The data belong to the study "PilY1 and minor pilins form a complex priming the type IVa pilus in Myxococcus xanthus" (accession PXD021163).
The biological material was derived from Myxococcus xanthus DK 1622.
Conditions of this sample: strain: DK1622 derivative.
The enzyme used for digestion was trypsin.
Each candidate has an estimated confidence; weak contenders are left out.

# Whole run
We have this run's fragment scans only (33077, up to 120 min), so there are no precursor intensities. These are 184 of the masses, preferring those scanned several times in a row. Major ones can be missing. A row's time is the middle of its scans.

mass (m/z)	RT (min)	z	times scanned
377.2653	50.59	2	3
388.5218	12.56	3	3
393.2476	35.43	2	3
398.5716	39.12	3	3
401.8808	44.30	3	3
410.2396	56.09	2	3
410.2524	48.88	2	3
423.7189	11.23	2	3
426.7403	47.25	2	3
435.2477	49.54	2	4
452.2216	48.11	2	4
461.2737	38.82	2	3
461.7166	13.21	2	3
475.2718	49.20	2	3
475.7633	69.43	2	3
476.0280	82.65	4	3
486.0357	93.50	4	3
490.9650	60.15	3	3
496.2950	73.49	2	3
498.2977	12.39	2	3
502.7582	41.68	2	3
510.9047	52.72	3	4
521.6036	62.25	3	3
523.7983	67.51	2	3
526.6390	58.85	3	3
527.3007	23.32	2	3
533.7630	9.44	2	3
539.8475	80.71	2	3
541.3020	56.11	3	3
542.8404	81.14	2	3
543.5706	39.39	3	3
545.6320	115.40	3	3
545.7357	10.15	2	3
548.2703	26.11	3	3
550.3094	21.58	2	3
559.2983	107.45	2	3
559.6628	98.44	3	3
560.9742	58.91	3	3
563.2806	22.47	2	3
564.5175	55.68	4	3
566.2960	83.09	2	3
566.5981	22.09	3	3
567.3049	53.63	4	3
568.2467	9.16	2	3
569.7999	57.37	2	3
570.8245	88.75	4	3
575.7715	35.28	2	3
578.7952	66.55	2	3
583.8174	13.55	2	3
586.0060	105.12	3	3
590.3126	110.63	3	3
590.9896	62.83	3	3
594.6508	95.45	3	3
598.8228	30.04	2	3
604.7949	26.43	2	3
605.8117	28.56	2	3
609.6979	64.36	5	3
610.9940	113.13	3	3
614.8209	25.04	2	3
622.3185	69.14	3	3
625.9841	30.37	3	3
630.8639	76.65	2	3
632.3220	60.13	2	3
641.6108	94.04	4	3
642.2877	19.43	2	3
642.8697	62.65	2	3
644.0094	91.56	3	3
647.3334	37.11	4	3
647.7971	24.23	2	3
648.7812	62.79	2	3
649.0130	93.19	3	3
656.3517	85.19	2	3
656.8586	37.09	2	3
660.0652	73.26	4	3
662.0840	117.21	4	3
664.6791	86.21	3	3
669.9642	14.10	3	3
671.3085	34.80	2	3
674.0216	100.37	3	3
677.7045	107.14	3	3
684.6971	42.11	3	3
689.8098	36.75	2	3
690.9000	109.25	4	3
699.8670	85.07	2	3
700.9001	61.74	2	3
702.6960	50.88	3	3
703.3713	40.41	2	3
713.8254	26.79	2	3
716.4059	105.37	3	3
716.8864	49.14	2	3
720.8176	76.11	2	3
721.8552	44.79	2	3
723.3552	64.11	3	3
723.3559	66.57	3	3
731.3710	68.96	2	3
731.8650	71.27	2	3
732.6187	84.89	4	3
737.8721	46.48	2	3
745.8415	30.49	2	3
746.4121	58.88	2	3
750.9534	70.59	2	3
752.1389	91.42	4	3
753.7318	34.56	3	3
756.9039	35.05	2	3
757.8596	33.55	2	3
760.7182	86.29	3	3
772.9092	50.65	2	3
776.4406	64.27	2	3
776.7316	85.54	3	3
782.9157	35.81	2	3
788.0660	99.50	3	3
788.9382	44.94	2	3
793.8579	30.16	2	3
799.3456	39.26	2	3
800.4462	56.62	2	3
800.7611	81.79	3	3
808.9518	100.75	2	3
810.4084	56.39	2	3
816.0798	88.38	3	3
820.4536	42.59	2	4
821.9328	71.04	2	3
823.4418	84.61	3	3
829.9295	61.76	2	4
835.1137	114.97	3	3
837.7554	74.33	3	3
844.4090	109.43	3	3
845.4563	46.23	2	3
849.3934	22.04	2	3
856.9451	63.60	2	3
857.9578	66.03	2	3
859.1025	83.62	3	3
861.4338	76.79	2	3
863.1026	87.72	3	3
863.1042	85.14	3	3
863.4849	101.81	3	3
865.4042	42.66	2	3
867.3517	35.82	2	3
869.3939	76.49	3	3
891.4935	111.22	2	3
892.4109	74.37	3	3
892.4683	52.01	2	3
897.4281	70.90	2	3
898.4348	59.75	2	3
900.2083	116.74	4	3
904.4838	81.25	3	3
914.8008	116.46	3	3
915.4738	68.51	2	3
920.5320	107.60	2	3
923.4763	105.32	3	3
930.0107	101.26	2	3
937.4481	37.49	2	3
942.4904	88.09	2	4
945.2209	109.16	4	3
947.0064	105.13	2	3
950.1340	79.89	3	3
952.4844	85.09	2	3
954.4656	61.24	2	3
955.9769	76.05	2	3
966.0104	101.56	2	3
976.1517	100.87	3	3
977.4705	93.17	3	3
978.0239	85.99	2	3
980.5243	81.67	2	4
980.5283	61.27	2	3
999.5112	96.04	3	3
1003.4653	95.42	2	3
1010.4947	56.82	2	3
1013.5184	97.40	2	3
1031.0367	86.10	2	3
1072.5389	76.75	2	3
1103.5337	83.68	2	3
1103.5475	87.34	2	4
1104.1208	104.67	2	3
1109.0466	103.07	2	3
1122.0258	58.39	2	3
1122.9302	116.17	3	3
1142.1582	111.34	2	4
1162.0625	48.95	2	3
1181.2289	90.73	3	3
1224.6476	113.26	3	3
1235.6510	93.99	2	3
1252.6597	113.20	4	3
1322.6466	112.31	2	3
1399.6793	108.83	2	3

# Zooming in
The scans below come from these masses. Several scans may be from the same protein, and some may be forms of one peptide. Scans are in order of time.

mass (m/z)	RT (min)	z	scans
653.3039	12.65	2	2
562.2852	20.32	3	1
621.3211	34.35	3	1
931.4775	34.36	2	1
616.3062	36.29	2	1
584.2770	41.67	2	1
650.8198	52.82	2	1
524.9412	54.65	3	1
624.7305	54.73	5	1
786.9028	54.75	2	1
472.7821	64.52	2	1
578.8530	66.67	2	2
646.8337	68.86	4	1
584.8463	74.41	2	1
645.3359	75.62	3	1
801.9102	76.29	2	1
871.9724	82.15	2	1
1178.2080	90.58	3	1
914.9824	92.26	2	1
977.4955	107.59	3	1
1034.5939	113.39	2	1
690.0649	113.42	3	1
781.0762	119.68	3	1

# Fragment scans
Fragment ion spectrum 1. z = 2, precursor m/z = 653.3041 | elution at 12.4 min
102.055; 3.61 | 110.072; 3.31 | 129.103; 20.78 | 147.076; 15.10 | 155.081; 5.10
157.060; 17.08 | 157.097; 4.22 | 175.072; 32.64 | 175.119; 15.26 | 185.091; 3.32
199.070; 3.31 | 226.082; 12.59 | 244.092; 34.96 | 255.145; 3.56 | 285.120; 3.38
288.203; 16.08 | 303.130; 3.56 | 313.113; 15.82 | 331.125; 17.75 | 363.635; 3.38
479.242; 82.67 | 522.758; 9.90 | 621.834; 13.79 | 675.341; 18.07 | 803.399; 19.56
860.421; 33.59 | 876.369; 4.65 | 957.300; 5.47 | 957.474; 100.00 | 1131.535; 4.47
Shortlist:
* SSSSPGGAGSNELR [confident]
Fragment matches:
102.055; 3.61 imm E | 110.072; 3.31 unassigned | 129.103; 20.78 unassigned | 147.076; 15.10 a2 | 155.081; 5.10 internal PG
157.060; 17.08 b2-H2O | 157.097; 4.22 internal SP-CO | 175.072; 32.64 b2 | 175.119; 15.26 y1 | 185.091; 3.32 internal SP
199.070; 3.31 unassigned | 226.082; 12.59 unassigned | 244.092; 34.96 b3-H2O | 255.145; 3.56 unassigned | 285.120; 3.38 unassigned
288.203; 16.08 y2 | 303.130; 3.56 unassigned | 313.113; 15.82 unassigned | 331.125; 17.75 b4-H2O | 363.635; 3.38 unassigned
479.242; 82.67 y10++ | 522.758; 9.90 y11++ | 621.834; 13.79 unassigned | 675.341; 18.07 y6 | 803.399; 19.56 y8
860.421; 33.59 y9 | 876.369; 4.65 unassigned | 957.300; 5.47 unassigned | 957.474; 100.00 y10 | 1131.535; 4.47 y12

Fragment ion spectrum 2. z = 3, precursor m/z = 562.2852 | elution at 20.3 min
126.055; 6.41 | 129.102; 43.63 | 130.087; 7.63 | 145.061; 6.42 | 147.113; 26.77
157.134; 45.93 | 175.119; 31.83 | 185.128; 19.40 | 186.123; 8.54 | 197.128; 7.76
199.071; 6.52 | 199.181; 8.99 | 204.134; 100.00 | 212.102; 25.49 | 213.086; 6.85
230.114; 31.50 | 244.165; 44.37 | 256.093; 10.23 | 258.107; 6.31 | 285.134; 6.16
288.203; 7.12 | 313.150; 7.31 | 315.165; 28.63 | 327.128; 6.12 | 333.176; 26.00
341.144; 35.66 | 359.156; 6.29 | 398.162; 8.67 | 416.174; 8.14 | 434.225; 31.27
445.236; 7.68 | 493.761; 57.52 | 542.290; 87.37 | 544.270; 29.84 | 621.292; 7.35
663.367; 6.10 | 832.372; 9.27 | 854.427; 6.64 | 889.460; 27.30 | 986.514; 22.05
Shortlist:
* GSEASAVPPPETLHHR [fairly confident]
Fragment matches:
126.055; 6.41 unassigned | 129.102; 43.63 unassigned | 130.087; 7.63 unassigned | 145.061; 6.42 b2 | 147.113; 26.77 unassigned
157.134; 45.93 unassigned | 175.119; 31.83 y1 | 185.128; 19.40 unassigned | 186.123; 8.54 unassigned | 197.128; 7.76 unassigned
199.071; 6.52 unassigned | 199.181; 8.99 unassigned | 204.134; 100.00 unassigned | 212.102; 25.49 internal ASA-H2O | 213.086; 6.85 unassigned
230.114; 31.50 internal ASA | 244.165; 44.37 unassigned | 256.093; 10.23 b3-H2O | 258.107; 6.31 unassigned | 285.134; 6.16 unassigned
288.203; 7.12 unassigned | 313.150; 7.31 unassigned | 315.165; 28.63 unassigned | 327.128; 6.12 b4-H2O | 333.176; 26.00 unassigned
341.144; 35.66 unassigned | 359.156; 6.29 internal EASA | 398.162; 8.67 unassigned | 416.174; 8.14 unassigned | 434.225; 31.27 unassigned
445.236; 7.68 y7++ | 493.761; 57.52 y8++ | 542.290; 87.37 y9++ | 544.270; 29.84 unassigned | 621.292; 7.35 unassigned
663.367; 6.10 y5 | 832.372; 9.27 unassigned | 854.427; 6.64 unassigned | 889.460; 27.30 y7 | 986.514; 22.05 y8

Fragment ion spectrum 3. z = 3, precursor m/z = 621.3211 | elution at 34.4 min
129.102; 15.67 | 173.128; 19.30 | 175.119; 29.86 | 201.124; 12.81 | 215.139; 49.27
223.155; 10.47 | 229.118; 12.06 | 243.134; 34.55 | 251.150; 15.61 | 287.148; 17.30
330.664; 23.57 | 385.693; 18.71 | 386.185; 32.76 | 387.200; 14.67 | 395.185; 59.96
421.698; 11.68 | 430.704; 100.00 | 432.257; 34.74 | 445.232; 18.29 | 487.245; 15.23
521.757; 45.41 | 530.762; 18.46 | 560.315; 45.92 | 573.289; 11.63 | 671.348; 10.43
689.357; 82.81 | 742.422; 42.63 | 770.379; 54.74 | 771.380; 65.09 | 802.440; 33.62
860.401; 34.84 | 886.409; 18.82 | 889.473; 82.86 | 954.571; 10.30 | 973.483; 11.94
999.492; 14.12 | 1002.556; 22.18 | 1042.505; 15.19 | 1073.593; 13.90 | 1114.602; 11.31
Shortlist:
* HLGHQSEALSIEQGSLR [confident]
Fragment matches:
129.102; 15.67 unassigned | 173.128; 19.30 internal LS-CO | 175.119; 29.86 y1 | 201.124; 12.81 internal LS | 215.139; 49.27 internal IE-CO
223.155; 10.47 a2 | 229.118; 12.06 unassigned | 243.134; 34.55 internal IE | 251.150; 15.61 b2 | 287.148; 17.30 b5++
330.664; 23.57 b6++ | 385.693; 18.71 unassigned | 386.185; 32.76 unassigned | 387.200; 14.67 unassigned | 395.185; 59.96 b7++
421.698; 11.68 b8-H2O++ | 430.704; 100.00 b8++ | 432.257; 34.74 y4 | 445.232; 18.29 b4 | 487.245; 15.23 b9++
521.757; 45.41 b10-H2O++ | 530.762; 18.46 b10++ | 560.315; 45.92 y5 | 573.289; 11.63 b5 | 671.348; 10.43 y6-H2O
689.357; 82.81 y6 | 742.422; 42.63 unassigned | 770.379; 54.74 unassigned | 771.380; 65.09 unassigned | 802.440; 33.62 y7
860.401; 34.84 b8 | 886.409; 18.82 unassigned | 889.473; 82.86 y8 | 954.571; 10.30 unassigned | 973.483; 11.94 b9
999.492; 14.12 unassigned | 1002.556; 22.18 y9 | 1042.505; 15.19 b10-H2O | 1073.593; 13.90 y10 | 1114.602; 11.31 unassigned

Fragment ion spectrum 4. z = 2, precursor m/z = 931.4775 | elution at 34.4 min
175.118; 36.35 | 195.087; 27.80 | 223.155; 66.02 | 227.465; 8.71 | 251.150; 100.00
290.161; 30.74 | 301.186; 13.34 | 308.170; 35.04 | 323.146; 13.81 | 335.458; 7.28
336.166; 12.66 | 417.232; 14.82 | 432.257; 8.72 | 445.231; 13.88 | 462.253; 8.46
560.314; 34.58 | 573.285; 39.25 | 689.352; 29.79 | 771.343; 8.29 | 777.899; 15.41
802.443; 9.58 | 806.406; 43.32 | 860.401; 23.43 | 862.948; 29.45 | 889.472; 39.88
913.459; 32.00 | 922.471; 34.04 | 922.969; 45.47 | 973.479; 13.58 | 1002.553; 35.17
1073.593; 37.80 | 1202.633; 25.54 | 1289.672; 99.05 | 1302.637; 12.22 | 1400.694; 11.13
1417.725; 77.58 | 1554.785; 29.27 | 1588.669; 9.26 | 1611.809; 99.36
The same neutral mass as scan 3, in a different charge state and at about the same time. Recurring here: that scan's y1, y4, y5, y6, y7, y8, y9 and y10.
Shortlist:
* HLGHQSEALSIEQGSLR [confident]
Fragment matches:
175.118; 36.35 y1 | 195.087; 27.80 internal GH | 223.155; 66.02 a2 | 227.465; 8.71 unassigned | 251.150; 100.00 b2
290.161; 30.74 b3-H2O | 301.186; 13.34 unassigned | 308.170; 35.04 b3 | 323.146; 13.81 internal GHQ | 335.458; 7.28 unassigned
336.166; 12.66 unassigned | 417.232; 14.82 a4 | 432.257; 8.72 y4 | 445.231; 13.88 b4 | 462.253; 8.46 unassigned
560.314; 34.58 y5 | 573.285; 39.25 b5 | 689.352; 29.79 y6 | 771.343; 8.29 b7-H2O | 777.899; 15.41 y14++
802.443; 9.58 y7 | 806.406; 43.32 y15++ | 860.401; 23.43 b8 | 862.948; 29.45 y16++ | 889.472; 39.88 y8
913.459; 32.00 unassigned | 922.471; 34.04 p-H2O++ | 922.969; 45.47 p-NH3++ | 973.479; 13.58 b9 | 1002.553; 35.17 y9
1073.593; 37.80 y10 | 1202.633; 25.54 y11 | 1289.672; 99.05 y12 | 1302.637; 12.22 b12 | 1400.694; 11.13 y13-NH3
1417.725; 77.58 y13 | 1554.785; 29.27 y14 | 1588.669; 9.26 unassigned | 1611.809; 99.36 y15

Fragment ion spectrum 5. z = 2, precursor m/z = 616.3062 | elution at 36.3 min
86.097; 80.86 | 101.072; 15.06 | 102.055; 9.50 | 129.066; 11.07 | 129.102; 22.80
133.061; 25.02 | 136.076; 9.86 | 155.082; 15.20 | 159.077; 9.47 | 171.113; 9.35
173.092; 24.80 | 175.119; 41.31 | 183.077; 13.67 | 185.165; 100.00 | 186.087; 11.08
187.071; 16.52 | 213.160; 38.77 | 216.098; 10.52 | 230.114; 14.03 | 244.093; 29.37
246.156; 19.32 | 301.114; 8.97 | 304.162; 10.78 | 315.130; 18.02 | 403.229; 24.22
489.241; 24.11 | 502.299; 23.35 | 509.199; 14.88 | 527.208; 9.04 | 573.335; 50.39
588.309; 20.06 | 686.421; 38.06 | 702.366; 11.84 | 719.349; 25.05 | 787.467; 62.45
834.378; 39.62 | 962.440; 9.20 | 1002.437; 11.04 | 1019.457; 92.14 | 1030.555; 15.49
Shortlist:
* VLGQDMVNEAR [confident]
Fragment matches:
86.097; 80.86 imm L/I | 101.072; 15.06 imm Q | 102.055; 9.50 imm E | 129.066; 11.07 unassigned | 129.102; 22.80 unassigned
133.061; 25.02 unassigned | 136.076; 9.86 unassigned | 155.082; 15.20 unassigned | 159.077; 9.47 unassigned | 171.113; 9.35 internal LG
173.092; 24.80 unassigned | 175.119; 41.31 y1 | 183.077; 13.67 unassigned | 185.165; 100.00 a2 | 186.087; 11.08 internal GQ
187.071; 16.52 unassigned | 213.160; 38.77 b2 | 216.098; 10.52 internal QD-CO | 230.114; 14.03 unassigned | 244.093; 29.37 internal QD
246.156; 19.32 y2 | 301.114; 8.97 internal GQD | 304.162; 10.78 unassigned | 315.130; 18.02 internal NEA | 403.229; 24.22 unassigned
489.241; 24.11 y4 | 502.299; 23.35 unassigned | 509.199; 14.88 unassigned | 527.208; 9.04 unassigned | 573.335; 50.39 unassigned
588.309; 20.06 y5 | 686.421; 38.06 unassigned | 702.366; 11.84 unassigned | 719.349; 25.05 y6 | 787.467; 62.45 unassigned
834.378; 39.62 y7 | 962.440; 9.20 y8 | 1002.437; 11.04 y9-NH3 | 1019.457; 92.14 y9 | 1030.555; 15.49 unassigned

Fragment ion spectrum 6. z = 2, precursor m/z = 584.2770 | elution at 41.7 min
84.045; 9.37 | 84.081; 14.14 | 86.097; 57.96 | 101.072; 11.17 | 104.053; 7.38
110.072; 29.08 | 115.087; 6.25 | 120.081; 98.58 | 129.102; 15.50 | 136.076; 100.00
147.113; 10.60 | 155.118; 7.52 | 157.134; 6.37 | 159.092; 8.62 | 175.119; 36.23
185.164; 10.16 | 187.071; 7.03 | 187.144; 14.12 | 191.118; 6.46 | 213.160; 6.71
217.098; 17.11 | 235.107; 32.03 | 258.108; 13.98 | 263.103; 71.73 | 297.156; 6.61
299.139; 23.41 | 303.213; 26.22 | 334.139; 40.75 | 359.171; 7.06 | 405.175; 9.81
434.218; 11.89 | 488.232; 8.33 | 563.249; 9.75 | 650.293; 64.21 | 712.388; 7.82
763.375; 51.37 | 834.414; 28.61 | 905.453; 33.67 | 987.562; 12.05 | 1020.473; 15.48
Shortlist:
* FDAALSEMQR [confident]
Fragment matches:
84.045; 9.37 imm E-H2O | 84.081; 14.14 unassigned | 86.097; 57.96 imm L/I | 101.072; 11.17 imm Q | 104.053; 7.38 imm M
110.072; 29.08 unassigned | 115.087; 6.25 unassigned | 120.081; 98.58 imm F | 129.102; 15.50 unassigned | 136.076; 100.00 unassigned
147.113; 10.60 unassigned | 155.118; 7.52 unassigned | 157.134; 6.37 unassigned | 159.092; 8.62 unassigned | 175.119; 36.23 y1
185.164; 10.16 unassigned | 187.071; 7.03 internal DA | 187.144; 14.12 unassigned | 191.118; 6.46 unassigned | 213.160; 6.71 unassigned
217.098; 17.11 unassigned | 235.107; 32.03 a2 | 258.108; 13.98 internal DAA | 263.103; 71.73 b2 | 297.156; 6.61 unassigned
299.139; 23.41 unassigned | 303.213; 26.22 unassigned | 334.139; 40.75 b3 | 359.171; 7.06 unassigned | 405.175; 9.81 b4
434.218; 11.89 y3 | 488.232; 8.33 unassigned | 563.249; 9.75 unassigned | 650.293; 64.21 y5 | 712.388; 7.82 unassigned
763.375; 51.37 y6 | 834.414; 28.61 y7 | 905.453; 33.67 y8 | 987.562; 12.05 unassigned | 1020.473; 15.48 y9

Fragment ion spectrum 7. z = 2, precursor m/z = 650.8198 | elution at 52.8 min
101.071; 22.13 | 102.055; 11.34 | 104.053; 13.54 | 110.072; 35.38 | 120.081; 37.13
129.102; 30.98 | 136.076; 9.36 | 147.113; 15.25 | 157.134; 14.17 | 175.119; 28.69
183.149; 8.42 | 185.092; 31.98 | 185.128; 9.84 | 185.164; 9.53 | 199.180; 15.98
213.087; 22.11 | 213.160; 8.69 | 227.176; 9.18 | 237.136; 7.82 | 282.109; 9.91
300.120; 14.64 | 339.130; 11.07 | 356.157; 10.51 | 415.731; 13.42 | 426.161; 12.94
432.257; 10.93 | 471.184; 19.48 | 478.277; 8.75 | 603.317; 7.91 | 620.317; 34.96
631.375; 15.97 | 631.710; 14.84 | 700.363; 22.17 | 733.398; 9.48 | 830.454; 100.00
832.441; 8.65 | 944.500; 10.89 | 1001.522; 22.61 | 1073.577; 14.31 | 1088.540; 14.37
Shortlist:
* DPSGNPLGMSGLR [confident]
Fragment matches:
101.071; 22.13 unassigned | 102.055; 11.34 unassigned | 104.053; 13.54 imm M | 110.072; 35.38 unassigned | 120.081; 37.13 unassigned
129.102; 30.98 unassigned | 136.076; 9.36 unassigned | 147.113; 15.25 unassigned | 157.134; 14.17 unassigned | 175.119; 28.69 y1
183.149; 8.42 unassigned | 185.092; 31.98 a2 | 185.128; 9.84 unassigned | 185.164; 9.53 unassigned | 199.180; 15.98 unassigned
213.087; 22.11 b2 | 213.160; 8.69 unassigned | 227.176; 9.18 unassigned | 237.136; 7.82 unassigned | 282.109; 9.91 b3-H2O
300.120; 14.64 b3 | 339.130; 11.07 b4-H2O | 356.157; 10.51 internal PSGN | 415.731; 13.42 y8++ | 426.161; 12.94 unassigned
432.257; 10.93 y4 | 471.184; 19.48 b5 | 478.277; 8.75 unassigned | 603.317; 7.91 unassigned | 620.317; 34.96 y6
631.375; 15.97 unassigned | 631.710; 14.84 unassigned | 700.363; 22.17 unassigned | 733.398; 9.48 y7 | 830.454; 100.00 y8
832.441; 8.65 unassigned | 944.500; 10.89 y9 | 1001.522; 22.61 y10 | 1073.577; 14.31 unassigned | 1088.540; 14.37 unassigned

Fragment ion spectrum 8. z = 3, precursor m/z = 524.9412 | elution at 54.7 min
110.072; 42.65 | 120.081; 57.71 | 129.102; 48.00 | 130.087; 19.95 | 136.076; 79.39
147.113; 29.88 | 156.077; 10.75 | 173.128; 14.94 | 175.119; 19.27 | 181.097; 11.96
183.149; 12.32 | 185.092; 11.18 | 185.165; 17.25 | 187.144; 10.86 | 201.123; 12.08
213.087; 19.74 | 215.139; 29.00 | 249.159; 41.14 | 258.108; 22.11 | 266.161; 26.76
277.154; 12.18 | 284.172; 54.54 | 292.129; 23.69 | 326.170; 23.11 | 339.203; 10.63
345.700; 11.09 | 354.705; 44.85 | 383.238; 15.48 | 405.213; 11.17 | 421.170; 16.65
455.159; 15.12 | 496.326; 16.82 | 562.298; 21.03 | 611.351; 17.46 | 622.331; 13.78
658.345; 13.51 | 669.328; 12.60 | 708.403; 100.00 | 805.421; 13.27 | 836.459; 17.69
Shortlist:
* IYQEMTVPDIVHK [confident]
Fragment matches:
110.072; 42.65 imm H | 120.081; 57.71 unassigned | 129.102; 48.00 y1-H2O | 130.087; 19.95 y1-NH3 | 136.076; 79.39 imm Y
147.113; 29.88 y1 | 156.077; 10.75 unassigned | 173.128; 14.94 internal TV-CO | 175.119; 19.27 unassigned | 181.097; 11.96 unassigned
183.149; 12.32 unassigned | 185.092; 11.18 internal PD-CO | 185.165; 17.25 unassigned | 187.144; 10.86 unassigned | 201.123; 12.08 internal TV
213.087; 19.74 internal PD | 215.139; 29.00 unassigned | 249.159; 41.14 a2 | 258.108; 22.11 internal QE | 266.161; 26.76 y2-H2O
277.154; 12.18 b2 | 284.172; 54.54 y2 | 292.129; 23.69 internal YQ | 326.170; 23.11 internal PDI | 339.203; 10.63 unassigned
345.700; 11.09 y6-H2O++ | 354.705; 44.85 y6++ | 383.238; 15.48 y3 | 405.213; 11.17 b3 | 421.170; 16.65 internal YQE
455.159; 15.12 unassigned | 496.326; 16.82 y4 | 562.298; 21.03 internal PDIVH | 611.351; 17.46 y5 | 622.331; 13.78 unassigned
658.345; 13.51 unassigned | 669.328; 12.60 unassigned | 708.403; 100.00 y6 | 805.421; 13.27 unassigned | 836.459; 17.69 unassigned

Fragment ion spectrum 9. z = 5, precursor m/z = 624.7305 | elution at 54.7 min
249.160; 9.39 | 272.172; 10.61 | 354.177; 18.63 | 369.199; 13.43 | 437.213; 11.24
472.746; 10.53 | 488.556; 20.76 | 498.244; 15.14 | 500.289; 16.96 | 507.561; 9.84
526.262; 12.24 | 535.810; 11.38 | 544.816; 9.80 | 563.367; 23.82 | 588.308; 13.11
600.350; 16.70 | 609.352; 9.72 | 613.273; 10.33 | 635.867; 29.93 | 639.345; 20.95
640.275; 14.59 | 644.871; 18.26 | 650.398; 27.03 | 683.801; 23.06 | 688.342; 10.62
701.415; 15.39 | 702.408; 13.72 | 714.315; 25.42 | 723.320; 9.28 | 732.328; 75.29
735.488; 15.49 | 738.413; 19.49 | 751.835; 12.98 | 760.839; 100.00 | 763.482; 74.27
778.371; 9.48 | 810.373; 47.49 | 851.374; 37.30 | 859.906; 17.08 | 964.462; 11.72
Shortlist:
* VTPRPVIPGAQTAIVVGPSGEEIHTDEHGR [confident]
Fragment matches:
249.160; 9.39 unassigned | 272.172; 10.61 unassigned | 354.177; 18.63 internal PGAQ | 369.199; 13.43 y3 | 437.213; 11.24 unassigned
472.746; 10.53 unassigned | 488.556; 20.76 y13+++ | 498.244; 15.14 y4 | 500.289; 16.96 unassigned | 507.561; 9.84 y14+++
526.262; 12.24 internal PGAQTA | 535.810; 11.38 unassigned | 544.816; 9.80 unassigned | 563.367; 23.82 internal PRPVI | 588.308; 13.11 unassigned
600.350; 16.70 b12-H2O++ | 609.352; 9.72 b12++ | 613.273; 10.33 y5 | 635.867; 29.93 b13-H2O++ | 639.345; 20.95 unassigned
640.275; 14.59 unassigned | 644.871; 18.26 b13++ | 650.398; 27.03 b6 | 683.801; 23.06 y12++ | 688.342; 10.62 unassigned
701.415; 15.39 b14++ | 702.408; 13.72 unassigned | 714.315; 25.42 y6 | 723.320; 9.28 y13-H2O++ | 732.328; 75.29 y13++
735.488; 15.49 a7 | 738.413; 19.49 unassigned | 751.835; 12.98 y14-H2O++ | 760.839; 100.00 y14++ | 763.482; 74.27 b7
778.371; 9.48 unassigned | 810.373; 47.49 y15++ | 851.374; 37.30 y7 | 859.906; 17.08 y16++ | 964.462; 11.72 y8

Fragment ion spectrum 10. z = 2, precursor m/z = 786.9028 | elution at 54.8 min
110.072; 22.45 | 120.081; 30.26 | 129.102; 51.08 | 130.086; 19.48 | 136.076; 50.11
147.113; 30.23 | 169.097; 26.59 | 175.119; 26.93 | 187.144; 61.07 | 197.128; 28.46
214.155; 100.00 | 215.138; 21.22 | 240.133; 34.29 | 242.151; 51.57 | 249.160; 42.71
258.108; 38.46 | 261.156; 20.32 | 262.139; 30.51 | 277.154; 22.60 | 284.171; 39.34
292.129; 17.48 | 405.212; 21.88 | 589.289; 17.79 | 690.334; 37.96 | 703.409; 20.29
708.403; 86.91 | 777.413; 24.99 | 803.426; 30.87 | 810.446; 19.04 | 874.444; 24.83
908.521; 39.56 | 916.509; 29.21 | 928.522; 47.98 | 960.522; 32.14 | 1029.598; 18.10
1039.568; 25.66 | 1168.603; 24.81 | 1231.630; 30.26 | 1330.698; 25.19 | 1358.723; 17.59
The same neutral mass as scan 8, in a different charge state and at about the same time. Shared peaks include that scan's b2, b3, y1, y2 and y6.
Shortlist:
* IYQEMTVPDIVHK [fairly confident]
Fragment matches:
110.072; 22.45 imm H | 120.081; 30.26 unassigned | 129.102; 51.08 y1-H2O | 130.086; 19.48 y1-NH3 | 136.076; 50.11 imm Y
147.113; 30.23 y1 | 169.097; 26.59 unassigned | 175.119; 26.93 unassigned | 187.144; 61.07 unassigned | 197.128; 28.46 unassigned
214.155; 100.00 unassigned | 215.138; 21.22 unassigned | 240.133; 34.29 unassigned | 242.151; 51.57 unassigned | 249.160; 42.71 a2
258.108; 38.46 unassigned | 261.156; 20.32 unassigned | 262.139; 30.51 unassigned | 277.154; 22.60 b2 | 284.171; 39.34 y2
292.129; 17.48 unassigned | 405.212; 21.88 b3 | 589.289; 17.79 unassigned | 690.334; 37.96 unassigned | 703.409; 20.29 unassigned
708.403; 86.91 y6 | 777.413; 24.99 unassigned | 803.426; 30.87 unassigned | 810.446; 19.04 unassigned | 874.444; 24.83 unassigned
908.521; 39.56 y8 | 916.509; 29.21 unassigned | 928.522; 47.98 unassigned | 960.522; 32.14 unassigned | 1029.598; 18.10 unassigned
1039.568; 25.66 y9 | 1168.603; 24.81 y10 | 1231.630; 30.26 unassigned | 1330.698; 25.19 unassigned | 1358.723; 17.59 unassigned

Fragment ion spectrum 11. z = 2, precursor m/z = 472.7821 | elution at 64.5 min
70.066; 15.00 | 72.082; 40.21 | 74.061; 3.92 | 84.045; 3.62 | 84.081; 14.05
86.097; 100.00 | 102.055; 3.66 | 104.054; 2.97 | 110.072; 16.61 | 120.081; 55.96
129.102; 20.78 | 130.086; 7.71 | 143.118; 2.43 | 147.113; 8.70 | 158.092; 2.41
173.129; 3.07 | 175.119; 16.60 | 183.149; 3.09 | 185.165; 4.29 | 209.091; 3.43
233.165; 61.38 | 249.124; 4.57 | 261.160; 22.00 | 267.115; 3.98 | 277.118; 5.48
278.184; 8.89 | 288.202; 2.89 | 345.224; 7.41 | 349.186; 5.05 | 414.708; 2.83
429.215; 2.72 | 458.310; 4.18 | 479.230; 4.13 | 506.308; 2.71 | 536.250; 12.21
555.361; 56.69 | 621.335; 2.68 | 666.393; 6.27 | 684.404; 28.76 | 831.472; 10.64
Shortlist:
* LFEPLGIR [confident]
Fragment matches:
70.066; 15.00 imm P | 72.082; 40.21 unassigned | 74.061; 3.92 unassigned | 84.045; 3.62 imm E-H2O | 84.081; 14.05 unassigned
86.097; 100.00 imm L/I | 102.055; 3.66 imm E | 104.054; 2.97 unassigned | 110.072; 16.61 unassigned | 120.081; 55.96 imm F
129.102; 20.78 unassigned | 130.086; 7.71 unassigned | 143.118; 2.43 unassigned | 147.113; 8.70 unassigned | 158.092; 2.41 y1-NH3
173.129; 3.07 unassigned | 175.119; 16.60 y1 | 183.149; 3.09 unassigned | 185.165; 4.29 unassigned | 209.091; 3.43 unassigned
233.165; 61.38 a2 | 249.124; 4.57 internal FE-CO | 261.160; 22.00 b2 | 267.115; 3.98 unassigned | 277.118; 5.48 internal FE
278.184; 8.89 y5++ | 288.202; 2.89 y2 | 345.224; 7.41 y3 | 349.186; 5.05 unassigned | 414.708; 2.83 unassigned
429.215; 2.72 unassigned | 458.310; 4.18 y4 | 479.230; 4.13 unassigned | 506.308; 2.71 unassigned | 536.250; 12.21 unassigned
555.361; 56.69 y5 | 621.335; 2.68 unassigned | 666.393; 6.27 y6-H2O | 684.404; 28.76 y6 | 831.472; 10.64 y7

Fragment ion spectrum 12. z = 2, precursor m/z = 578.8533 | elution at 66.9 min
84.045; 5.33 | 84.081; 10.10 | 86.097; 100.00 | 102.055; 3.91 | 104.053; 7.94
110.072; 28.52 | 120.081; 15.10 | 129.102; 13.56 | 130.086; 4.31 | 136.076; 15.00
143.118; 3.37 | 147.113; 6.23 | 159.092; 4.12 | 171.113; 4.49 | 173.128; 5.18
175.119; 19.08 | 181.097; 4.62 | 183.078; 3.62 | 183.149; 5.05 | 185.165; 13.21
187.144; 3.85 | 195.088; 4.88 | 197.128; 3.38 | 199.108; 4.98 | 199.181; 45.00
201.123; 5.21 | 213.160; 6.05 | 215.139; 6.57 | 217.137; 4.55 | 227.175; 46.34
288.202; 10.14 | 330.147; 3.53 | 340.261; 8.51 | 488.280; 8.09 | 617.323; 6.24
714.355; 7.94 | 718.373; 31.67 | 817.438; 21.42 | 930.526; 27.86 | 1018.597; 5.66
Shortlist:
* LLLVTEAEIR [confident]
Fragment matches:
84.045; 5.33 imm E-H2O | 84.081; 10.10 unassigned | 86.097; 100.00 imm L/I | 102.055; 3.91 imm E | 104.053; 7.94 unassigned
110.072; 28.52 unassigned | 120.081; 15.10 unassigned | 129.102; 13.56 unassigned | 130.086; 4.31 unassigned | 136.076; 15.00 unassigned
143.118; 3.37 unassigned | 147.113; 6.23 unassigned | 159.092; 4.12 unassigned | 171.113; 4.49 unassigned | 173.128; 5.18 internal VT-CO
175.119; 19.08 y1 | 181.097; 4.62 unassigned | 183.078; 3.62 unassigned | 183.149; 5.05 unassigned | 185.165; 13.21 internal LV-CO
187.144; 3.85 unassigned | 195.088; 4.88 unassigned | 197.128; 3.38 unassigned | 199.108; 4.98 unassigned | 199.181; 45.00 a2
201.123; 5.21 internal VT | 213.160; 6.05 internal LV | 215.139; 6.57 unassigned | 217.137; 4.55 unassigned | 227.175; 46.34 b2
288.202; 10.14 y2 | 330.147; 3.53 unassigned | 340.261; 8.51 b3 | 488.280; 8.09 y4 | 617.323; 6.24 y5
714.355; 7.94 unassigned | 718.373; 31.67 y6 | 817.438; 21.42 y7 | 930.526; 27.86 y8 | 1018.597; 5.66 unassigned

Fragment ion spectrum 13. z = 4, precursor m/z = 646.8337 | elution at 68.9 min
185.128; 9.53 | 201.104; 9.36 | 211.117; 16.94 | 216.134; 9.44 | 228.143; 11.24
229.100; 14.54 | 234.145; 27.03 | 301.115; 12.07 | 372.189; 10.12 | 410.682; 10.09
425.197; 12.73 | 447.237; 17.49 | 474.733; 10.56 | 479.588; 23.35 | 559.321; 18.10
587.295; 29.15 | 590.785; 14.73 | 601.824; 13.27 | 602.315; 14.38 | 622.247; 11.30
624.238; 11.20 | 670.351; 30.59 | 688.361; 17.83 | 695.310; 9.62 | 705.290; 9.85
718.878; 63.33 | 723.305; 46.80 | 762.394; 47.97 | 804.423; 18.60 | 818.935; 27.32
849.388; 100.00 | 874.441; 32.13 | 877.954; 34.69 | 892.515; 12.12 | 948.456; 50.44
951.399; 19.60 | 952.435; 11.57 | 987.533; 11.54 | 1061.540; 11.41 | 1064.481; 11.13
Shortlist:
* ARPFDFDVLSPHGDRPTESLLSK [fairly confident]
Fragment matches:
185.128; 9.53 unassigned | 201.104; 9.36 unassigned | 211.117; 16.94 b2-NH3 | 216.134; 9.44 y2-H2O | 228.143; 11.24 b2
229.100; 14.54 unassigned | 234.145; 27.03 y2 | 301.115; 12.07 unassigned | 372.189; 10.12 unassigned | 410.682; 10.09 unassigned
425.197; 12.73 b7++ | 447.237; 17.49 y12+++ | 474.733; 10.56 b8++ | 479.588; 23.35 y13+++ | 559.321; 18.10 unassigned
587.295; 29.15 b5 | 590.785; 14.73 unassigned | 601.824; 13.27 y11++ | 602.315; 14.38 unassigned | 622.247; 11.30 internal PFDFD
624.238; 11.20 unassigned | 670.351; 30.59 y12++ | 688.361; 17.83 unassigned | 695.310; 9.62 unassigned | 705.290; 9.85 unassigned
718.878; 63.33 y13++ | 723.305; 46.80 unassigned | 762.394; 47.97 y14++ | 804.423; 18.60 unassigned | 818.935; 27.32 y15++
849.388; 100.00 b7 | 874.441; 32.13 unassigned | 877.954; 34.69 unassigned | 892.515; 12.12 unassigned | 948.456; 50.44 b8
951.399; 19.60 unassigned | 952.435; 11.57 unassigned | 987.533; 11.54 unassigned | 1061.540; 11.41 b9 | 1064.481; 11.13 unassigned
Further peaks fit a co-eluting peptide: EHGEGGGVPMIWEAVQNK (3+, m/z 646.64): 559.321 y5, 624.238 b7, 688.361 y6, 723.305 b8, 874.441 y7, 951.399 b10, 1064.481 b11

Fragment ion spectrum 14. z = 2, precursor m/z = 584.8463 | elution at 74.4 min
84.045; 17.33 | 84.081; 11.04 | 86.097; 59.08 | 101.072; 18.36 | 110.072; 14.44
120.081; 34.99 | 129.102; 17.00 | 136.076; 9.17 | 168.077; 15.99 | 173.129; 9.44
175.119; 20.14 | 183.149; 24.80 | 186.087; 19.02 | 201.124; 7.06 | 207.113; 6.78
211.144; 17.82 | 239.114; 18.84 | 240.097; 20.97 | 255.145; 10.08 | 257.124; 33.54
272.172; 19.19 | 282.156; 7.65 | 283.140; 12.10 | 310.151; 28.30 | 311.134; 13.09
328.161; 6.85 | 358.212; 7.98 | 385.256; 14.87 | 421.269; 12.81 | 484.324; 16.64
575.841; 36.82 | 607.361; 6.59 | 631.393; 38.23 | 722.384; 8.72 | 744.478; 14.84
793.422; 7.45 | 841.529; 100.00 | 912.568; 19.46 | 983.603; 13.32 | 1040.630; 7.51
Shortlist:
* QGAAPLFVLPR [confident]
Fragment matches:
84.045; 17.33 imm Q-NH3 | 84.081; 11.04 unassigned | 86.097; 59.08 imm L/I | 101.072; 18.36 a1 | 110.072; 14.44 unassigned
120.081; 34.99 imm F | 129.102; 17.00 unassigned | 136.076; 9.17 unassigned | 168.077; 15.99 b2-H2O | 173.129; 9.44 unassigned
175.119; 20.14 y1 | 183.149; 24.80 internal PL-CO | 186.087; 19.02 b2 | 201.124; 7.06 unassigned | 207.113; 6.78 unassigned
211.144; 17.82 internal PL | 239.114; 18.84 b3-H2O | 240.097; 20.97 b3-NH3 | 255.145; 10.08 y2-NH3 | 257.124; 33.54 b3
272.172; 19.19 y2 | 282.156; 7.65 unassigned | 283.140; 12.10 unassigned | 310.151; 28.30 b4-H2O | 311.134; 13.09 b4-NH3
328.161; 6.85 b4 | 358.212; 7.98 internal PLF | 385.256; 14.87 y3 | 421.269; 12.81 y7++ | 484.324; 16.64 y4
575.841; 36.82 p-H2O++ | 607.361; 6.59 unassigned | 631.393; 38.23 y5 | 722.384; 8.72 unassigned | 744.478; 14.84 y6
793.422; 7.45 unassigned | 841.529; 100.00 y7 | 912.568; 19.46 y8 | 983.603; 13.32 y9 | 1040.630; 7.51 y10

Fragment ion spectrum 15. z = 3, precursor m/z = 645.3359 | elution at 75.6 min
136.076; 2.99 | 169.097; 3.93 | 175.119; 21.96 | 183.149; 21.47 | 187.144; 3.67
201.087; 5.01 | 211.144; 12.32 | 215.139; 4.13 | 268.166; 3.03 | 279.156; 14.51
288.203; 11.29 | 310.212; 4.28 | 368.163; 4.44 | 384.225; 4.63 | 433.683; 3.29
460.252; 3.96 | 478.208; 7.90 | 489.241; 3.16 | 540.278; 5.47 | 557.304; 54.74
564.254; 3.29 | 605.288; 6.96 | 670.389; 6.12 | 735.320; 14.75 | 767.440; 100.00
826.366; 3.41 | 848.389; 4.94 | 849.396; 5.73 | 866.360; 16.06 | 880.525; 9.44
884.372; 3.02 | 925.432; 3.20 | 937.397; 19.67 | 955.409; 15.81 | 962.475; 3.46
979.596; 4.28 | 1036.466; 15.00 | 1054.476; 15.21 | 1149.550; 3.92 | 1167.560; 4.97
Shortlist:
* EPAFHGNMAVLPLPAVDR [fairly confident]
Fragment matches:
136.076; 2.99 unassigned | 169.097; 3.93 internal PA | 175.119; 21.96 y1 | 183.149; 21.47 internal LP-CO | 187.144; 3.67 unassigned
201.087; 5.01 unassigned | 211.144; 12.32 internal LP | 215.139; 4.13 unassigned | 268.166; 3.03 internal PAV | 279.156; 14.51 y5++
288.203; 11.29 unassigned | 310.212; 4.28 internal VLP | 368.163; 4.44 b7-H2O++ | 384.225; 4.63 y7++ | 433.683; 3.29 b8-H2O++
460.252; 3.96 y4 | 478.208; 7.90 b9++ | 489.241; 3.16 unassigned | 540.278; 5.47 y5-NH3 | 557.304; 54.74 y5
564.254; 3.29 b5-H2O | 605.288; 6.96 unassigned | 670.389; 6.12 y6 | 735.320; 14.75 b7-H2O | 767.440; 100.00 y7
826.366; 3.41 unassigned | 848.389; 4.94 unassigned | 849.396; 5.73 unassigned | 866.360; 16.06 b8-H2O | 880.525; 9.44 y8
884.372; 3.02 b8 | 925.432; 3.20 unassigned | 937.397; 19.67 b9-H2O | 955.409; 15.81 b9 | 962.475; 3.46 unassigned
979.596; 4.28 y9 | 1036.466; 15.00 b10-H2O | 1054.476; 15.21 b10 | 1149.550; 3.92 b11-H2O | 1167.560; 4.97 b11

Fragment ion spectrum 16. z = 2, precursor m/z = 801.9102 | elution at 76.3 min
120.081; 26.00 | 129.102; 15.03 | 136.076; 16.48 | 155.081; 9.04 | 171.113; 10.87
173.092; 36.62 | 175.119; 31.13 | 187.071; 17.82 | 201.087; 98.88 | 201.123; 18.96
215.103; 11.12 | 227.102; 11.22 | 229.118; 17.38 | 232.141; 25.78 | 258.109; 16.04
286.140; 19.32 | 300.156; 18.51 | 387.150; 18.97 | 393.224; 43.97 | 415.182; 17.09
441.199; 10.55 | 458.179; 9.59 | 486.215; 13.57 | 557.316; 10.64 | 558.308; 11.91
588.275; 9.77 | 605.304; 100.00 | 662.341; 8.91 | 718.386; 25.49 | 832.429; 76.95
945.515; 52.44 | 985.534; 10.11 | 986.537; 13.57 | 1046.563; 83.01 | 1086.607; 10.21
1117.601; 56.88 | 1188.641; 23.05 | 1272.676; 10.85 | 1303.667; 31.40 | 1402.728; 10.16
Shortlist:
* AEVDAATLNIPDAFR [confident]
Fragment matches:
120.081; 26.00 imm F | 129.102; 15.03 unassigned | 136.076; 16.48 unassigned | 155.081; 9.04 unassigned | 171.113; 10.87 unassigned
173.092; 36.62 a2 | 175.119; 31.13 y1 | 187.071; 17.82 internal DA | 201.087; 98.88 b2 | 201.123; 18.96 internal EV-CO
215.103; 11.12 internal VD | 227.102; 11.22 unassigned | 229.118; 17.38 internal EV | 232.141; 25.78 unassigned | 258.109; 16.04 internal DAA
286.140; 19.32 internal VDA | 300.156; 18.51 b3 | 387.150; 18.97 unassigned | 393.224; 43.97 y3 | 415.182; 17.09 b4
441.199; 10.55 unassigned | 458.179; 9.59 unassigned | 486.215; 13.57 b5 | 557.316; 10.64 unassigned | 558.308; 11.91 unassigned
588.275; 9.77 y5-NH3 | 605.304; 100.00 y5 | 662.341; 8.91 unassigned | 718.386; 25.49 y6 | 832.429; 76.95 y7
945.515; 52.44 y8 | 985.534; 10.11 unassigned | 986.537; 13.57 unassigned | 1046.563; 83.01 y9 | 1086.607; 10.21 unassigned
1117.601; 56.88 y10 | 1188.641; 23.05 y11 | 1272.676; 10.85 unassigned | 1303.667; 31.40 y12 | 1402.728; 10.16 y13

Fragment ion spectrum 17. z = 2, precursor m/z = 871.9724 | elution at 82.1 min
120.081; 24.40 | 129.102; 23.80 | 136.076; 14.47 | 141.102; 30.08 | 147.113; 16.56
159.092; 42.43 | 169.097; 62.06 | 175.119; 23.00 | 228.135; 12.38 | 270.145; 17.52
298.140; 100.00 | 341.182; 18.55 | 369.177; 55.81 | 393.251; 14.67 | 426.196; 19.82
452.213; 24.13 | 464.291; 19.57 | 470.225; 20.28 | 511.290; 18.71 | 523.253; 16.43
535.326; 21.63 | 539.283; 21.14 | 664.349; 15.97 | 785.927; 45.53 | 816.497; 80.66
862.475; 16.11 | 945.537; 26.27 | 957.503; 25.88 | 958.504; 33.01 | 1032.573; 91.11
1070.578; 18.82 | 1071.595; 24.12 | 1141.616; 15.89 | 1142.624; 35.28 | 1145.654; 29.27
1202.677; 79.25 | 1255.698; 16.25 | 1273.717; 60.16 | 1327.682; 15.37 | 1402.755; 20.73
Shortlist:
* ATPAEAGLSEPALAAFVK [confident]
Fragment matches:
120.081; 24.40 imm F | 129.102; 23.80 y1-H2O | 136.076; 14.47 unassigned | 141.102; 30.08 internal PA-CO | 147.113; 16.56 y1
159.092; 42.43 unassigned | 169.097; 62.06 internal PA | 175.119; 23.00 unassigned | 228.135; 12.38 unassigned | 270.145; 17.52 b3
298.140; 100.00 internal PAE | 341.182; 18.55 b4 | 369.177; 55.81 internal PAEA | 393.251; 14.67 y3 | 426.196; 19.82 internal PAEAG
452.213; 24.13 b5-H2O | 464.291; 19.57 y4 | 470.225; 20.28 b5 | 511.290; 18.71 unassigned | 523.253; 16.43 b6-H2O
535.326; 21.63 y5 | 539.283; 21.14 internal PAEAGL | 664.349; 15.97 unassigned | 785.927; 45.53 y16++ | 816.497; 80.66 y8
862.475; 16.11 unassigned | 945.537; 26.27 y9 | 957.503; 25.88 unassigned | 958.504; 33.01 unassigned | 1032.573; 91.11 y10
1070.578; 18.82 unassigned | 1071.595; 24.12 unassigned | 1141.616; 15.89 unassigned | 1142.624; 35.28 unassigned | 1145.654; 29.27 y11
1202.677; 79.25 y12 | 1255.698; 16.25 y13-H2O | 1273.717; 60.16 y13 | 1327.682; 15.37 unassigned | 1402.755; 20.73 y14

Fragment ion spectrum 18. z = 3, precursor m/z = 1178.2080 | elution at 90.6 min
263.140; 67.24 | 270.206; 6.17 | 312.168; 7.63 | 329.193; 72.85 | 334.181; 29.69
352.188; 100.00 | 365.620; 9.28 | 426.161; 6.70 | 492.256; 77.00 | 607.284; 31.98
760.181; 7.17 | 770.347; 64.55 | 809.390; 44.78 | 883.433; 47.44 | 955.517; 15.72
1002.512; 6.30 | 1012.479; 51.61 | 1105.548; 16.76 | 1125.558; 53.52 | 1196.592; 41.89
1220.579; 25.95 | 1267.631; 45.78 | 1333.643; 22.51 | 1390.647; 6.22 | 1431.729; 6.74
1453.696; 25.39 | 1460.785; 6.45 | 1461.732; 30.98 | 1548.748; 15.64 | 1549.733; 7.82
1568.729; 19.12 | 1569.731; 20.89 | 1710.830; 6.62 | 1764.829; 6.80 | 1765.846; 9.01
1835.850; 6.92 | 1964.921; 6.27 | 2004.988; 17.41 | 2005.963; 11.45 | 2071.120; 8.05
Shortlist:
* DYNFLRPAQDLGASSEAEDGEAALEIYDYPGR [confident]
Fragment matches:
263.140; 67.24 unassigned | 270.206; 6.17 unassigned | 312.168; 7.63 y3-NH3 | 329.193; 72.85 y3 | 334.181; 29.69 unassigned
352.188; 100.00 unassigned | 365.620; 9.28 unassigned | 426.161; 6.70 unassigned | 492.256; 77.00 y4 | 607.284; 31.98 y5
760.181; 7.17 unassigned | 770.347; 64.55 y6 | 809.390; 44.78 b6 | 883.433; 47.44 y7 | 955.517; 15.72 unassigned
1002.512; 6.30 unassigned | 1012.479; 51.61 y8 | 1105.548; 16.76 b9 | 1125.558; 53.52 y9 | 1196.592; 41.89 y10
1220.579; 25.95 b10 | 1267.631; 45.78 y11 | 1333.643; 22.51 b11 | 1390.647; 6.22 unassigned | 1431.729; 6.74 unassigned
1453.696; 25.39 y13 | 1460.785; 6.45 unassigned | 1461.732; 30.98 b13 | 1548.748; 15.64 b14 | 1549.733; 7.82 unassigned
1568.729; 19.12 y14 | 1569.731; 20.89 y14 M+1 | 1710.830; 6.62 unassigned | 1764.829; 6.80 b16 | 1765.846; 9.01 b16 M+1
1835.850; 6.92 b17 | 1964.921; 6.27 b18 | 2004.988; 17.41 unassigned | 2005.963; 11.45 unassigned | 2071.120; 8.05 unassigned

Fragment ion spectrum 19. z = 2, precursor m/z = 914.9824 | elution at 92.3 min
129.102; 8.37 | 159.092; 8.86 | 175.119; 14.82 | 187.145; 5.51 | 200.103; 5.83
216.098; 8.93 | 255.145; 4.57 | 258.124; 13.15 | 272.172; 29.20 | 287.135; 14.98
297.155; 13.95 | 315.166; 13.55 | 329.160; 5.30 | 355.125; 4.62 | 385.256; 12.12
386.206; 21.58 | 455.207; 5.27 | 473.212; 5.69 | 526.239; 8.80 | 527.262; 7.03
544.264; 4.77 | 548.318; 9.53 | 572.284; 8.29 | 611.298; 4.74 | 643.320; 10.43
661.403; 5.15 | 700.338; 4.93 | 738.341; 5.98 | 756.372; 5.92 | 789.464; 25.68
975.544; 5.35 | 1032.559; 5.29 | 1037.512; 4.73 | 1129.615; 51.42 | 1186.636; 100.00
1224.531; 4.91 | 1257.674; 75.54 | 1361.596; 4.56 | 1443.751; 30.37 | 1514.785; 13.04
Shortlist:
* VSQAWAGPGWGALYLPR [confident]
Fragment matches:
129.102; 8.37 unassigned | 159.092; 8.86 imm W | 175.119; 14.82 y1 | 187.145; 5.51 unassigned | 200.103; 5.83 internal QA
216.098; 8.93 internal SQ | 255.145; 4.57 y2-NH3 | 258.124; 13.15 internal AW | 272.172; 29.20 y2 | 287.135; 14.98 internal SQA
297.155; 13.95 b3-H2O | 315.166; 13.55 b3 | 329.160; 5.30 internal AWA | 355.125; 4.62 unassigned | 385.256; 12.12 y3
386.206; 21.58 b4 | 455.207; 5.27 unassigned | 473.212; 5.69 internal SQAW | 526.239; 8.80 unassigned | 527.262; 7.03 unassigned
544.264; 4.77 unassigned | 548.318; 9.53 y4 | 572.284; 8.29 b5 | 611.298; 4.74 unassigned | 643.320; 10.43 b6
661.403; 5.15 y5 | 700.338; 4.93 b7 | 738.341; 5.98 unassigned | 756.372; 5.92 unassigned | 789.464; 25.68 y7
975.544; 5.35 y8 | 1032.559; 5.29 y9 | 1037.512; 4.73 unassigned | 1129.615; 51.42 y10 | 1186.636; 100.00 y11
1224.531; 4.91 unassigned | 1257.674; 75.54 y12 | 1361.596; 4.56 unassigned | 1443.751; 30.37 y13 | 1514.785; 13.04 y14

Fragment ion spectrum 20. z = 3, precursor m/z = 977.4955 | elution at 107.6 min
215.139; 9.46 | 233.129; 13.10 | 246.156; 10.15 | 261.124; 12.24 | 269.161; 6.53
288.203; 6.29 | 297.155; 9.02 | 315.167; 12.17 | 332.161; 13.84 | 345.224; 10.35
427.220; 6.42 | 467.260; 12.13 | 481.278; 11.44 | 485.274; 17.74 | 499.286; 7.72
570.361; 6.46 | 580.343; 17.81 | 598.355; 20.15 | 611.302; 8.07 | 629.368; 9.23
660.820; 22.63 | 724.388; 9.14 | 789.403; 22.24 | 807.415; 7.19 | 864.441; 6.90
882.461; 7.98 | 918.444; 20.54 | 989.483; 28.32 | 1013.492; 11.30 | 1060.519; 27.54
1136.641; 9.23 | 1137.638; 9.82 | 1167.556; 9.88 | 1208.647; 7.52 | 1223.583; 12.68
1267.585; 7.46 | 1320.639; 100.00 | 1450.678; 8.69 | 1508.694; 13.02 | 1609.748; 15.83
Shortlist:
* GGTVVALPSPSELLTGMPYAAEC(cam)GQVVAR [confident]
Fragment matches:
215.139; 9.46 internal LT | 233.129; 13.10 internal PY-CO | 246.156; 10.15 y2 | 261.124; 12.24 internal PY | 269.161; 6.53 unassigned
288.203; 6.29 unassigned | 297.155; 9.02 b4-H2O | 315.167; 12.17 b4 | 332.161; 13.84 internal PYA | 345.224; 10.35 y3
427.220; 6.42 internal PSEL | 467.260; 12.13 b6-H2O | 481.278; 11.44 unassigned | 485.274; 17.74 b6 | 499.286; 7.72 unassigned
570.361; 6.46 a7 | 580.343; 17.81 b7-H2O | 598.355; 20.15 b7 | 611.302; 8.07 internal PSPSEL | 629.368; 9.23 y6
660.820; 22.63 y12++ | 724.388; 9.14 unassigned | 789.403; 22.24 y7 | 807.415; 7.19 unassigned | 864.441; 6.90 unassigned
882.461; 7.98 unassigned | 918.444; 20.54 y8 | 989.483; 28.32 y9 | 1013.492; 11.30 unassigned | 1060.519; 27.54 y10
1136.641; 9.23 unassigned | 1137.638; 9.82 unassigned | 1167.556; 9.88 unassigned | 1208.647; 7.52 b13 | 1223.583; 12.68 y11
1267.585; 7.46 unassigned | 1320.639; 100.00 y12 | 1450.678; 8.69 unassigned | 1508.694; 13.02 y14 | 1609.748; 15.83 y15

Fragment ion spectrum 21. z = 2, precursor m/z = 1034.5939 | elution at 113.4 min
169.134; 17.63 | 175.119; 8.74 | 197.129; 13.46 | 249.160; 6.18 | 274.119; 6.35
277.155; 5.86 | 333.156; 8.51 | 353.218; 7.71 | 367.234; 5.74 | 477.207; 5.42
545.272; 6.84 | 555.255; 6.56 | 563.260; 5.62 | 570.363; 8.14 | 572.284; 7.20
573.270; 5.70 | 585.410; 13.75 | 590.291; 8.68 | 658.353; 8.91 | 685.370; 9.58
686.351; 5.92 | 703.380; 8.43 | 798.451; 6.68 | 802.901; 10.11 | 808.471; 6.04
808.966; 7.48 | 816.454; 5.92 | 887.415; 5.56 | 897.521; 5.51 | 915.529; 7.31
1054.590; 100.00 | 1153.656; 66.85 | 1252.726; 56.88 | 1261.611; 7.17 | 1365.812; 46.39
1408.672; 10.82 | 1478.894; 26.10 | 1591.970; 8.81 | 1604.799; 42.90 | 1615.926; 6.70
Shortlist:
* GSFGQLLLVVPEQDLVVVR [fairly confident]
Fragment matches:
169.134; 17.63 internal VP-CO | 175.119; 8.74 y1 | 197.129; 13.46 internal VP | 249.160; 6.18 unassigned | 274.119; 6.35 b3-H2O
277.155; 5.86 unassigned | 333.156; 8.51 internal FGQ | 353.218; 7.71 unassigned | 367.234; 5.74 unassigned | 477.207; 5.42 b5
545.272; 6.84 unassigned | 555.255; 6.56 unassigned | 563.260; 5.62 unassigned | 570.363; 8.14 unassigned | 572.284; 7.20 b6-H2O
573.270; 5.70 b6-NH3 | 585.410; 13.75 y5 | 590.291; 8.68 b6 | 658.353; 8.91 unassigned | 685.370; 9.58 b7-H2O
686.351; 5.92 b7-NH3 | 703.380; 8.43 b7 | 798.451; 6.68 b8-H2O | 802.901; 10.11 unassigned | 808.471; 6.04 unassigned
808.966; 7.48 unassigned | 816.454; 5.92 b8 | 887.415; 5.56 unassigned | 897.521; 5.51 b9-H2O | 915.529; 7.31 b9
1054.590; 100.00 y9 | 1153.656; 66.85 y10 | 1252.726; 56.88 y11 | 1261.611; 7.17 unassigned | 1365.812; 46.39 y12
1408.672; 10.82 unassigned | 1478.894; 26.10 y13 | 1591.970; 8.81 y14 | 1604.799; 42.90 unassigned | 1615.926; 6.70 unassigned
Further peaks fit a co-eluting peptide: VGIPVPVFSSSLAYLDSYR (2+, m/z 1035.55): 367.234 b4, 1261.611 y11, 1408.672 y12, 1604.799 y14

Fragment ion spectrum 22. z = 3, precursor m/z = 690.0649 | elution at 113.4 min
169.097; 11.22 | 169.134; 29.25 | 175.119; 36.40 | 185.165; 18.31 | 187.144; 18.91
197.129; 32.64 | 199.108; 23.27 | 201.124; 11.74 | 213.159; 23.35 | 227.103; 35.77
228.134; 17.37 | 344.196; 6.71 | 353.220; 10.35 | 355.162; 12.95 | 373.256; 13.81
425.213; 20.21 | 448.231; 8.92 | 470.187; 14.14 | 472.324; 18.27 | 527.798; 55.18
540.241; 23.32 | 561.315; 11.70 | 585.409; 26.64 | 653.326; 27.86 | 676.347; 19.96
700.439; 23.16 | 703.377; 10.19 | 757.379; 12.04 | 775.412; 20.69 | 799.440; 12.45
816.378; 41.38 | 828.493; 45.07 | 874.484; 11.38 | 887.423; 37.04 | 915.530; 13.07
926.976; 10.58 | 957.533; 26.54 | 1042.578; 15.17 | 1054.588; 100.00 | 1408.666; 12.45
Same neutral mass as scan 21, at another charge and at about the same time. Shared peaks include scan 21's b7, b9, y1, y5 and y9.
Shortlist:
* GSFGQLLLVVPEQDLVVVR [confident]
Fragment matches:
169.097; 11.22 unassigned | 169.134; 29.25 internal VP-CO | 175.119; 36.40 y1 | 185.165; 18.31 internal LV-CO | 187.144; 18.91 unassigned
197.129; 32.64 internal VP | 199.108; 23.27 internal PE-CO | 201.124; 11.74 unassigned | 213.159; 23.35 internal LV | 227.103; 35.77 internal PE
228.134; 17.37 unassigned | 344.196; 6.71 unassigned | 353.220; 10.35 unassigned | 355.162; 12.95 internal PEQ | 373.256; 13.81 y3
425.213; 20.21 unassigned | 448.231; 8.92 unassigned | 470.187; 14.14 internal PEQD | 472.324; 18.27 y4 | 527.798; 55.18 y9++
540.241; 23.32 unassigned | 561.315; 11.70 unassigned | 585.409; 26.64 y5 | 653.326; 27.86 unassigned | 676.347; 19.96 unassigned
700.439; 23.16 y6 | 703.377; 10.19 b7 | 757.379; 12.04 unassigned | 775.412; 20.69 unassigned | 799.440; 12.45 b8-NH3
816.378; 41.38 unassigned | 828.493; 45.07 y7 | 874.484; 11.38 unassigned | 887.423; 37.04 unassigned | 915.530; 13.07 b9
926.976; 10.58 unassigned | 957.533; 26.54 y8 | 1042.578; 15.17 unassigned | 1054.588; 100.00 y9 | 1408.666; 12.45 unassigned
Further peaks fit a co-eluting peptide: VGIPVPVFSSSLAYLDSYR (3+, m/z 690.70): 425.213 y3, 540.241 y4, 653.326 y5, 887.423 y7, 1408.666 y12

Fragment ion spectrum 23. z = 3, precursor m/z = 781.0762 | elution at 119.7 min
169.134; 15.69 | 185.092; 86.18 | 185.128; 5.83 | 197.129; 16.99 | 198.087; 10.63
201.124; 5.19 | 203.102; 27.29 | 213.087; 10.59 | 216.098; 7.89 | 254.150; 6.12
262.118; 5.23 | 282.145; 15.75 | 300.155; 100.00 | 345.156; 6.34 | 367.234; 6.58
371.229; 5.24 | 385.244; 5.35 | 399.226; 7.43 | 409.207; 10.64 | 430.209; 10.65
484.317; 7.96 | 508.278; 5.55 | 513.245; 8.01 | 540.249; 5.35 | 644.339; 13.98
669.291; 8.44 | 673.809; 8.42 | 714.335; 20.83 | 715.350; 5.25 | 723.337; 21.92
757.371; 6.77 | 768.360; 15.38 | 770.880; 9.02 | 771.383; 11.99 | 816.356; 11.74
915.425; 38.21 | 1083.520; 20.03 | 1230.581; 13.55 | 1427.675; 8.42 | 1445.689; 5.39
Shortlist:
* VPPDVMEFPAFNTLALSLVPSP [confident]
Fragment matches:
169.134; 15.69 a2 | 185.092; 86.18 y2-H2O | 185.128; 5.83 internal LA | 197.129; 16.99 b2 | 198.087; 10.63 internal NT-H2O
201.124; 5.19 internal LS | 203.102; 27.29 y2 | 213.087; 10.59 internal PD | 216.098; 7.89 internal NT | 254.150; 6.12 unassigned
262.118; 5.23 internal FN | 282.145; 15.75 y3-H2O | 300.155; 100.00 y3 | 345.156; 6.34 unassigned | 367.234; 6.58 unassigned
371.229; 5.24 unassigned | 385.244; 5.35 internal LALS | 399.226; 7.43 y4 | 409.207; 10.64 b4 | 430.209; 10.65 internal PAFN
484.317; 7.96 unassigned | 508.278; 5.55 b5 | 513.245; 8.01 unassigned | 540.249; 5.35 internal PPDVM | 644.339; 13.98 internal PAFNTL
669.291; 8.44 internal PPDVME | 673.809; 8.42 unassigned | 714.335; 20.83 unassigned | 715.350; 5.25 unassigned | 723.337; 21.92 unassigned
757.371; 6.77 unassigned | 768.360; 15.38 b7 | 770.880; 9.02 unassigned | 771.383; 11.99 unassigned | 816.356; 11.74 unassigned
915.425; 38.21 b8 | 1083.520; 20.03 b10 | 1230.581; 13.55 b11 | 1427.675; 8.42 b13-H2O | 1445.689; 5.39 b13

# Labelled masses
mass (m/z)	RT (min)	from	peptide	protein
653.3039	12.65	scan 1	SSSSPGGAGSNELR	Rhs element Vgr family protein (Q1D312)
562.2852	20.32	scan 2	GSEASAVPPPETLHHR	Type IV / VI secretion system DotU domain-containing protein (Q1D309)
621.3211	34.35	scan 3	HLGHQSEALSIEQGSLR	Rhs element Vgr family protein (Q1D312)
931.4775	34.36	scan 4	HLGHQSEALSIEQGSLR	Rhs element Vgr family protein (Q1D312)
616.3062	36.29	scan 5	VLGQDMVNEAR	Beta-lactamase (Q1CYE9)
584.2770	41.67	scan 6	FDAALSEMQR	Beta-lactamase (Q1CYE9)
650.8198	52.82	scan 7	DPSGNPLGMSGLR	Beta-lactamase (Q1CYE9)
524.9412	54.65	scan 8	IYQEMTVPDIVHK	Rhs element Vgr family protein (Q1D312)
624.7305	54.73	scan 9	VTPRPVIPGAQTAIVVGPSGEEIHTDEHGR	Rhs element Vgr family protein (Q1D312)
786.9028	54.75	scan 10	IYQEMTVPDIVHK	Rhs element Vgr family protein (Q1D312)
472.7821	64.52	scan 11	LFEPLGIR	Beta-lactamase (Q1CYE9)
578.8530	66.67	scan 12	LLLVTEAEIR	Amidinotransferase family protein (Q1CX56)
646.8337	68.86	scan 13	ARPFDFDVLSPHGDRPTESLLSK	Type IV / VI secretion system DotU domain-containing protein (Q1D309)
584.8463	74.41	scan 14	QGAAPLFVLPR	Amidinotransferase family protein (Q1CX56)
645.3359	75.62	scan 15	EPAFHGNMAVLPLPAVDR	Amidinotransferase family protein (Q1CX56)
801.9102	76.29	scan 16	AEVDAATLNIPDAFR	Amidinotransferase family protein (Q1CX56)
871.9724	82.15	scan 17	ATPAEAGLSEPALAAFVK	Beta-lactamase (Q1CYE9)
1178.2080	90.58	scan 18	DYNFLRPAQDLGASSEAEDGEAALEIYDYPGR	Rhs element Vgr family protein (Q1D312)
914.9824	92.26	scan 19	VSQAWAGPGWGALYLPR	Rhs element Vgr family protein (Q1D312)
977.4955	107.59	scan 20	GGTVVALPSPSELLTGMPYAAEC(cam)GQVVAR	Amidinotransferase family protein (Q1CX56)
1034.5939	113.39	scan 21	GSFGQLLLVVPEQDLVVVR	Beta-lactamase (Q1CYE9)
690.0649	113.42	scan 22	GSFGQLLLVVPEQDLVVVR	Beta-lactamase (Q1CYE9)
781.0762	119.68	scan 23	VPPDVMEFPAFNTLALSLVPSP	Beta-lactamase (Q1CYE9)

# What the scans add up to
- Scans 1, 3, 4, 8, 9, 10, 18 and 19: 6 peptides of Rhs element Vgr family protein (MXAN_4800, Q1D312). These scans cover residues 119-131, 238-269, 330-346, 369-398, 421-437 and 482-495 of its 754 residues.
- Scans 2 and 13: 2 peptides of Type IV / VI secretion system DotU domain-containing protein (MXAN_4803, Q1D309). These scans cover residues 20-35 and 155-177 of its 238 residues.
- Scans 5, 6, 7, 11, 17, 21, 22 and 23: 7 peptides of Beta-lactamase (MXAN_6450, Q1CYE9). These scans cover residues 59-68, 156-173, 323-330, 337-349, 408-418, 484-502 and 510-531 of its 531 residues.
- Scans 12, 14, 15, 16 and 20: 5 peptides of Amidinotransferase family protein (MXAN_6903, Q1CX56). These scans cover residues 49-88, 164-181, 206-215 and 272-286 of its 298 residues.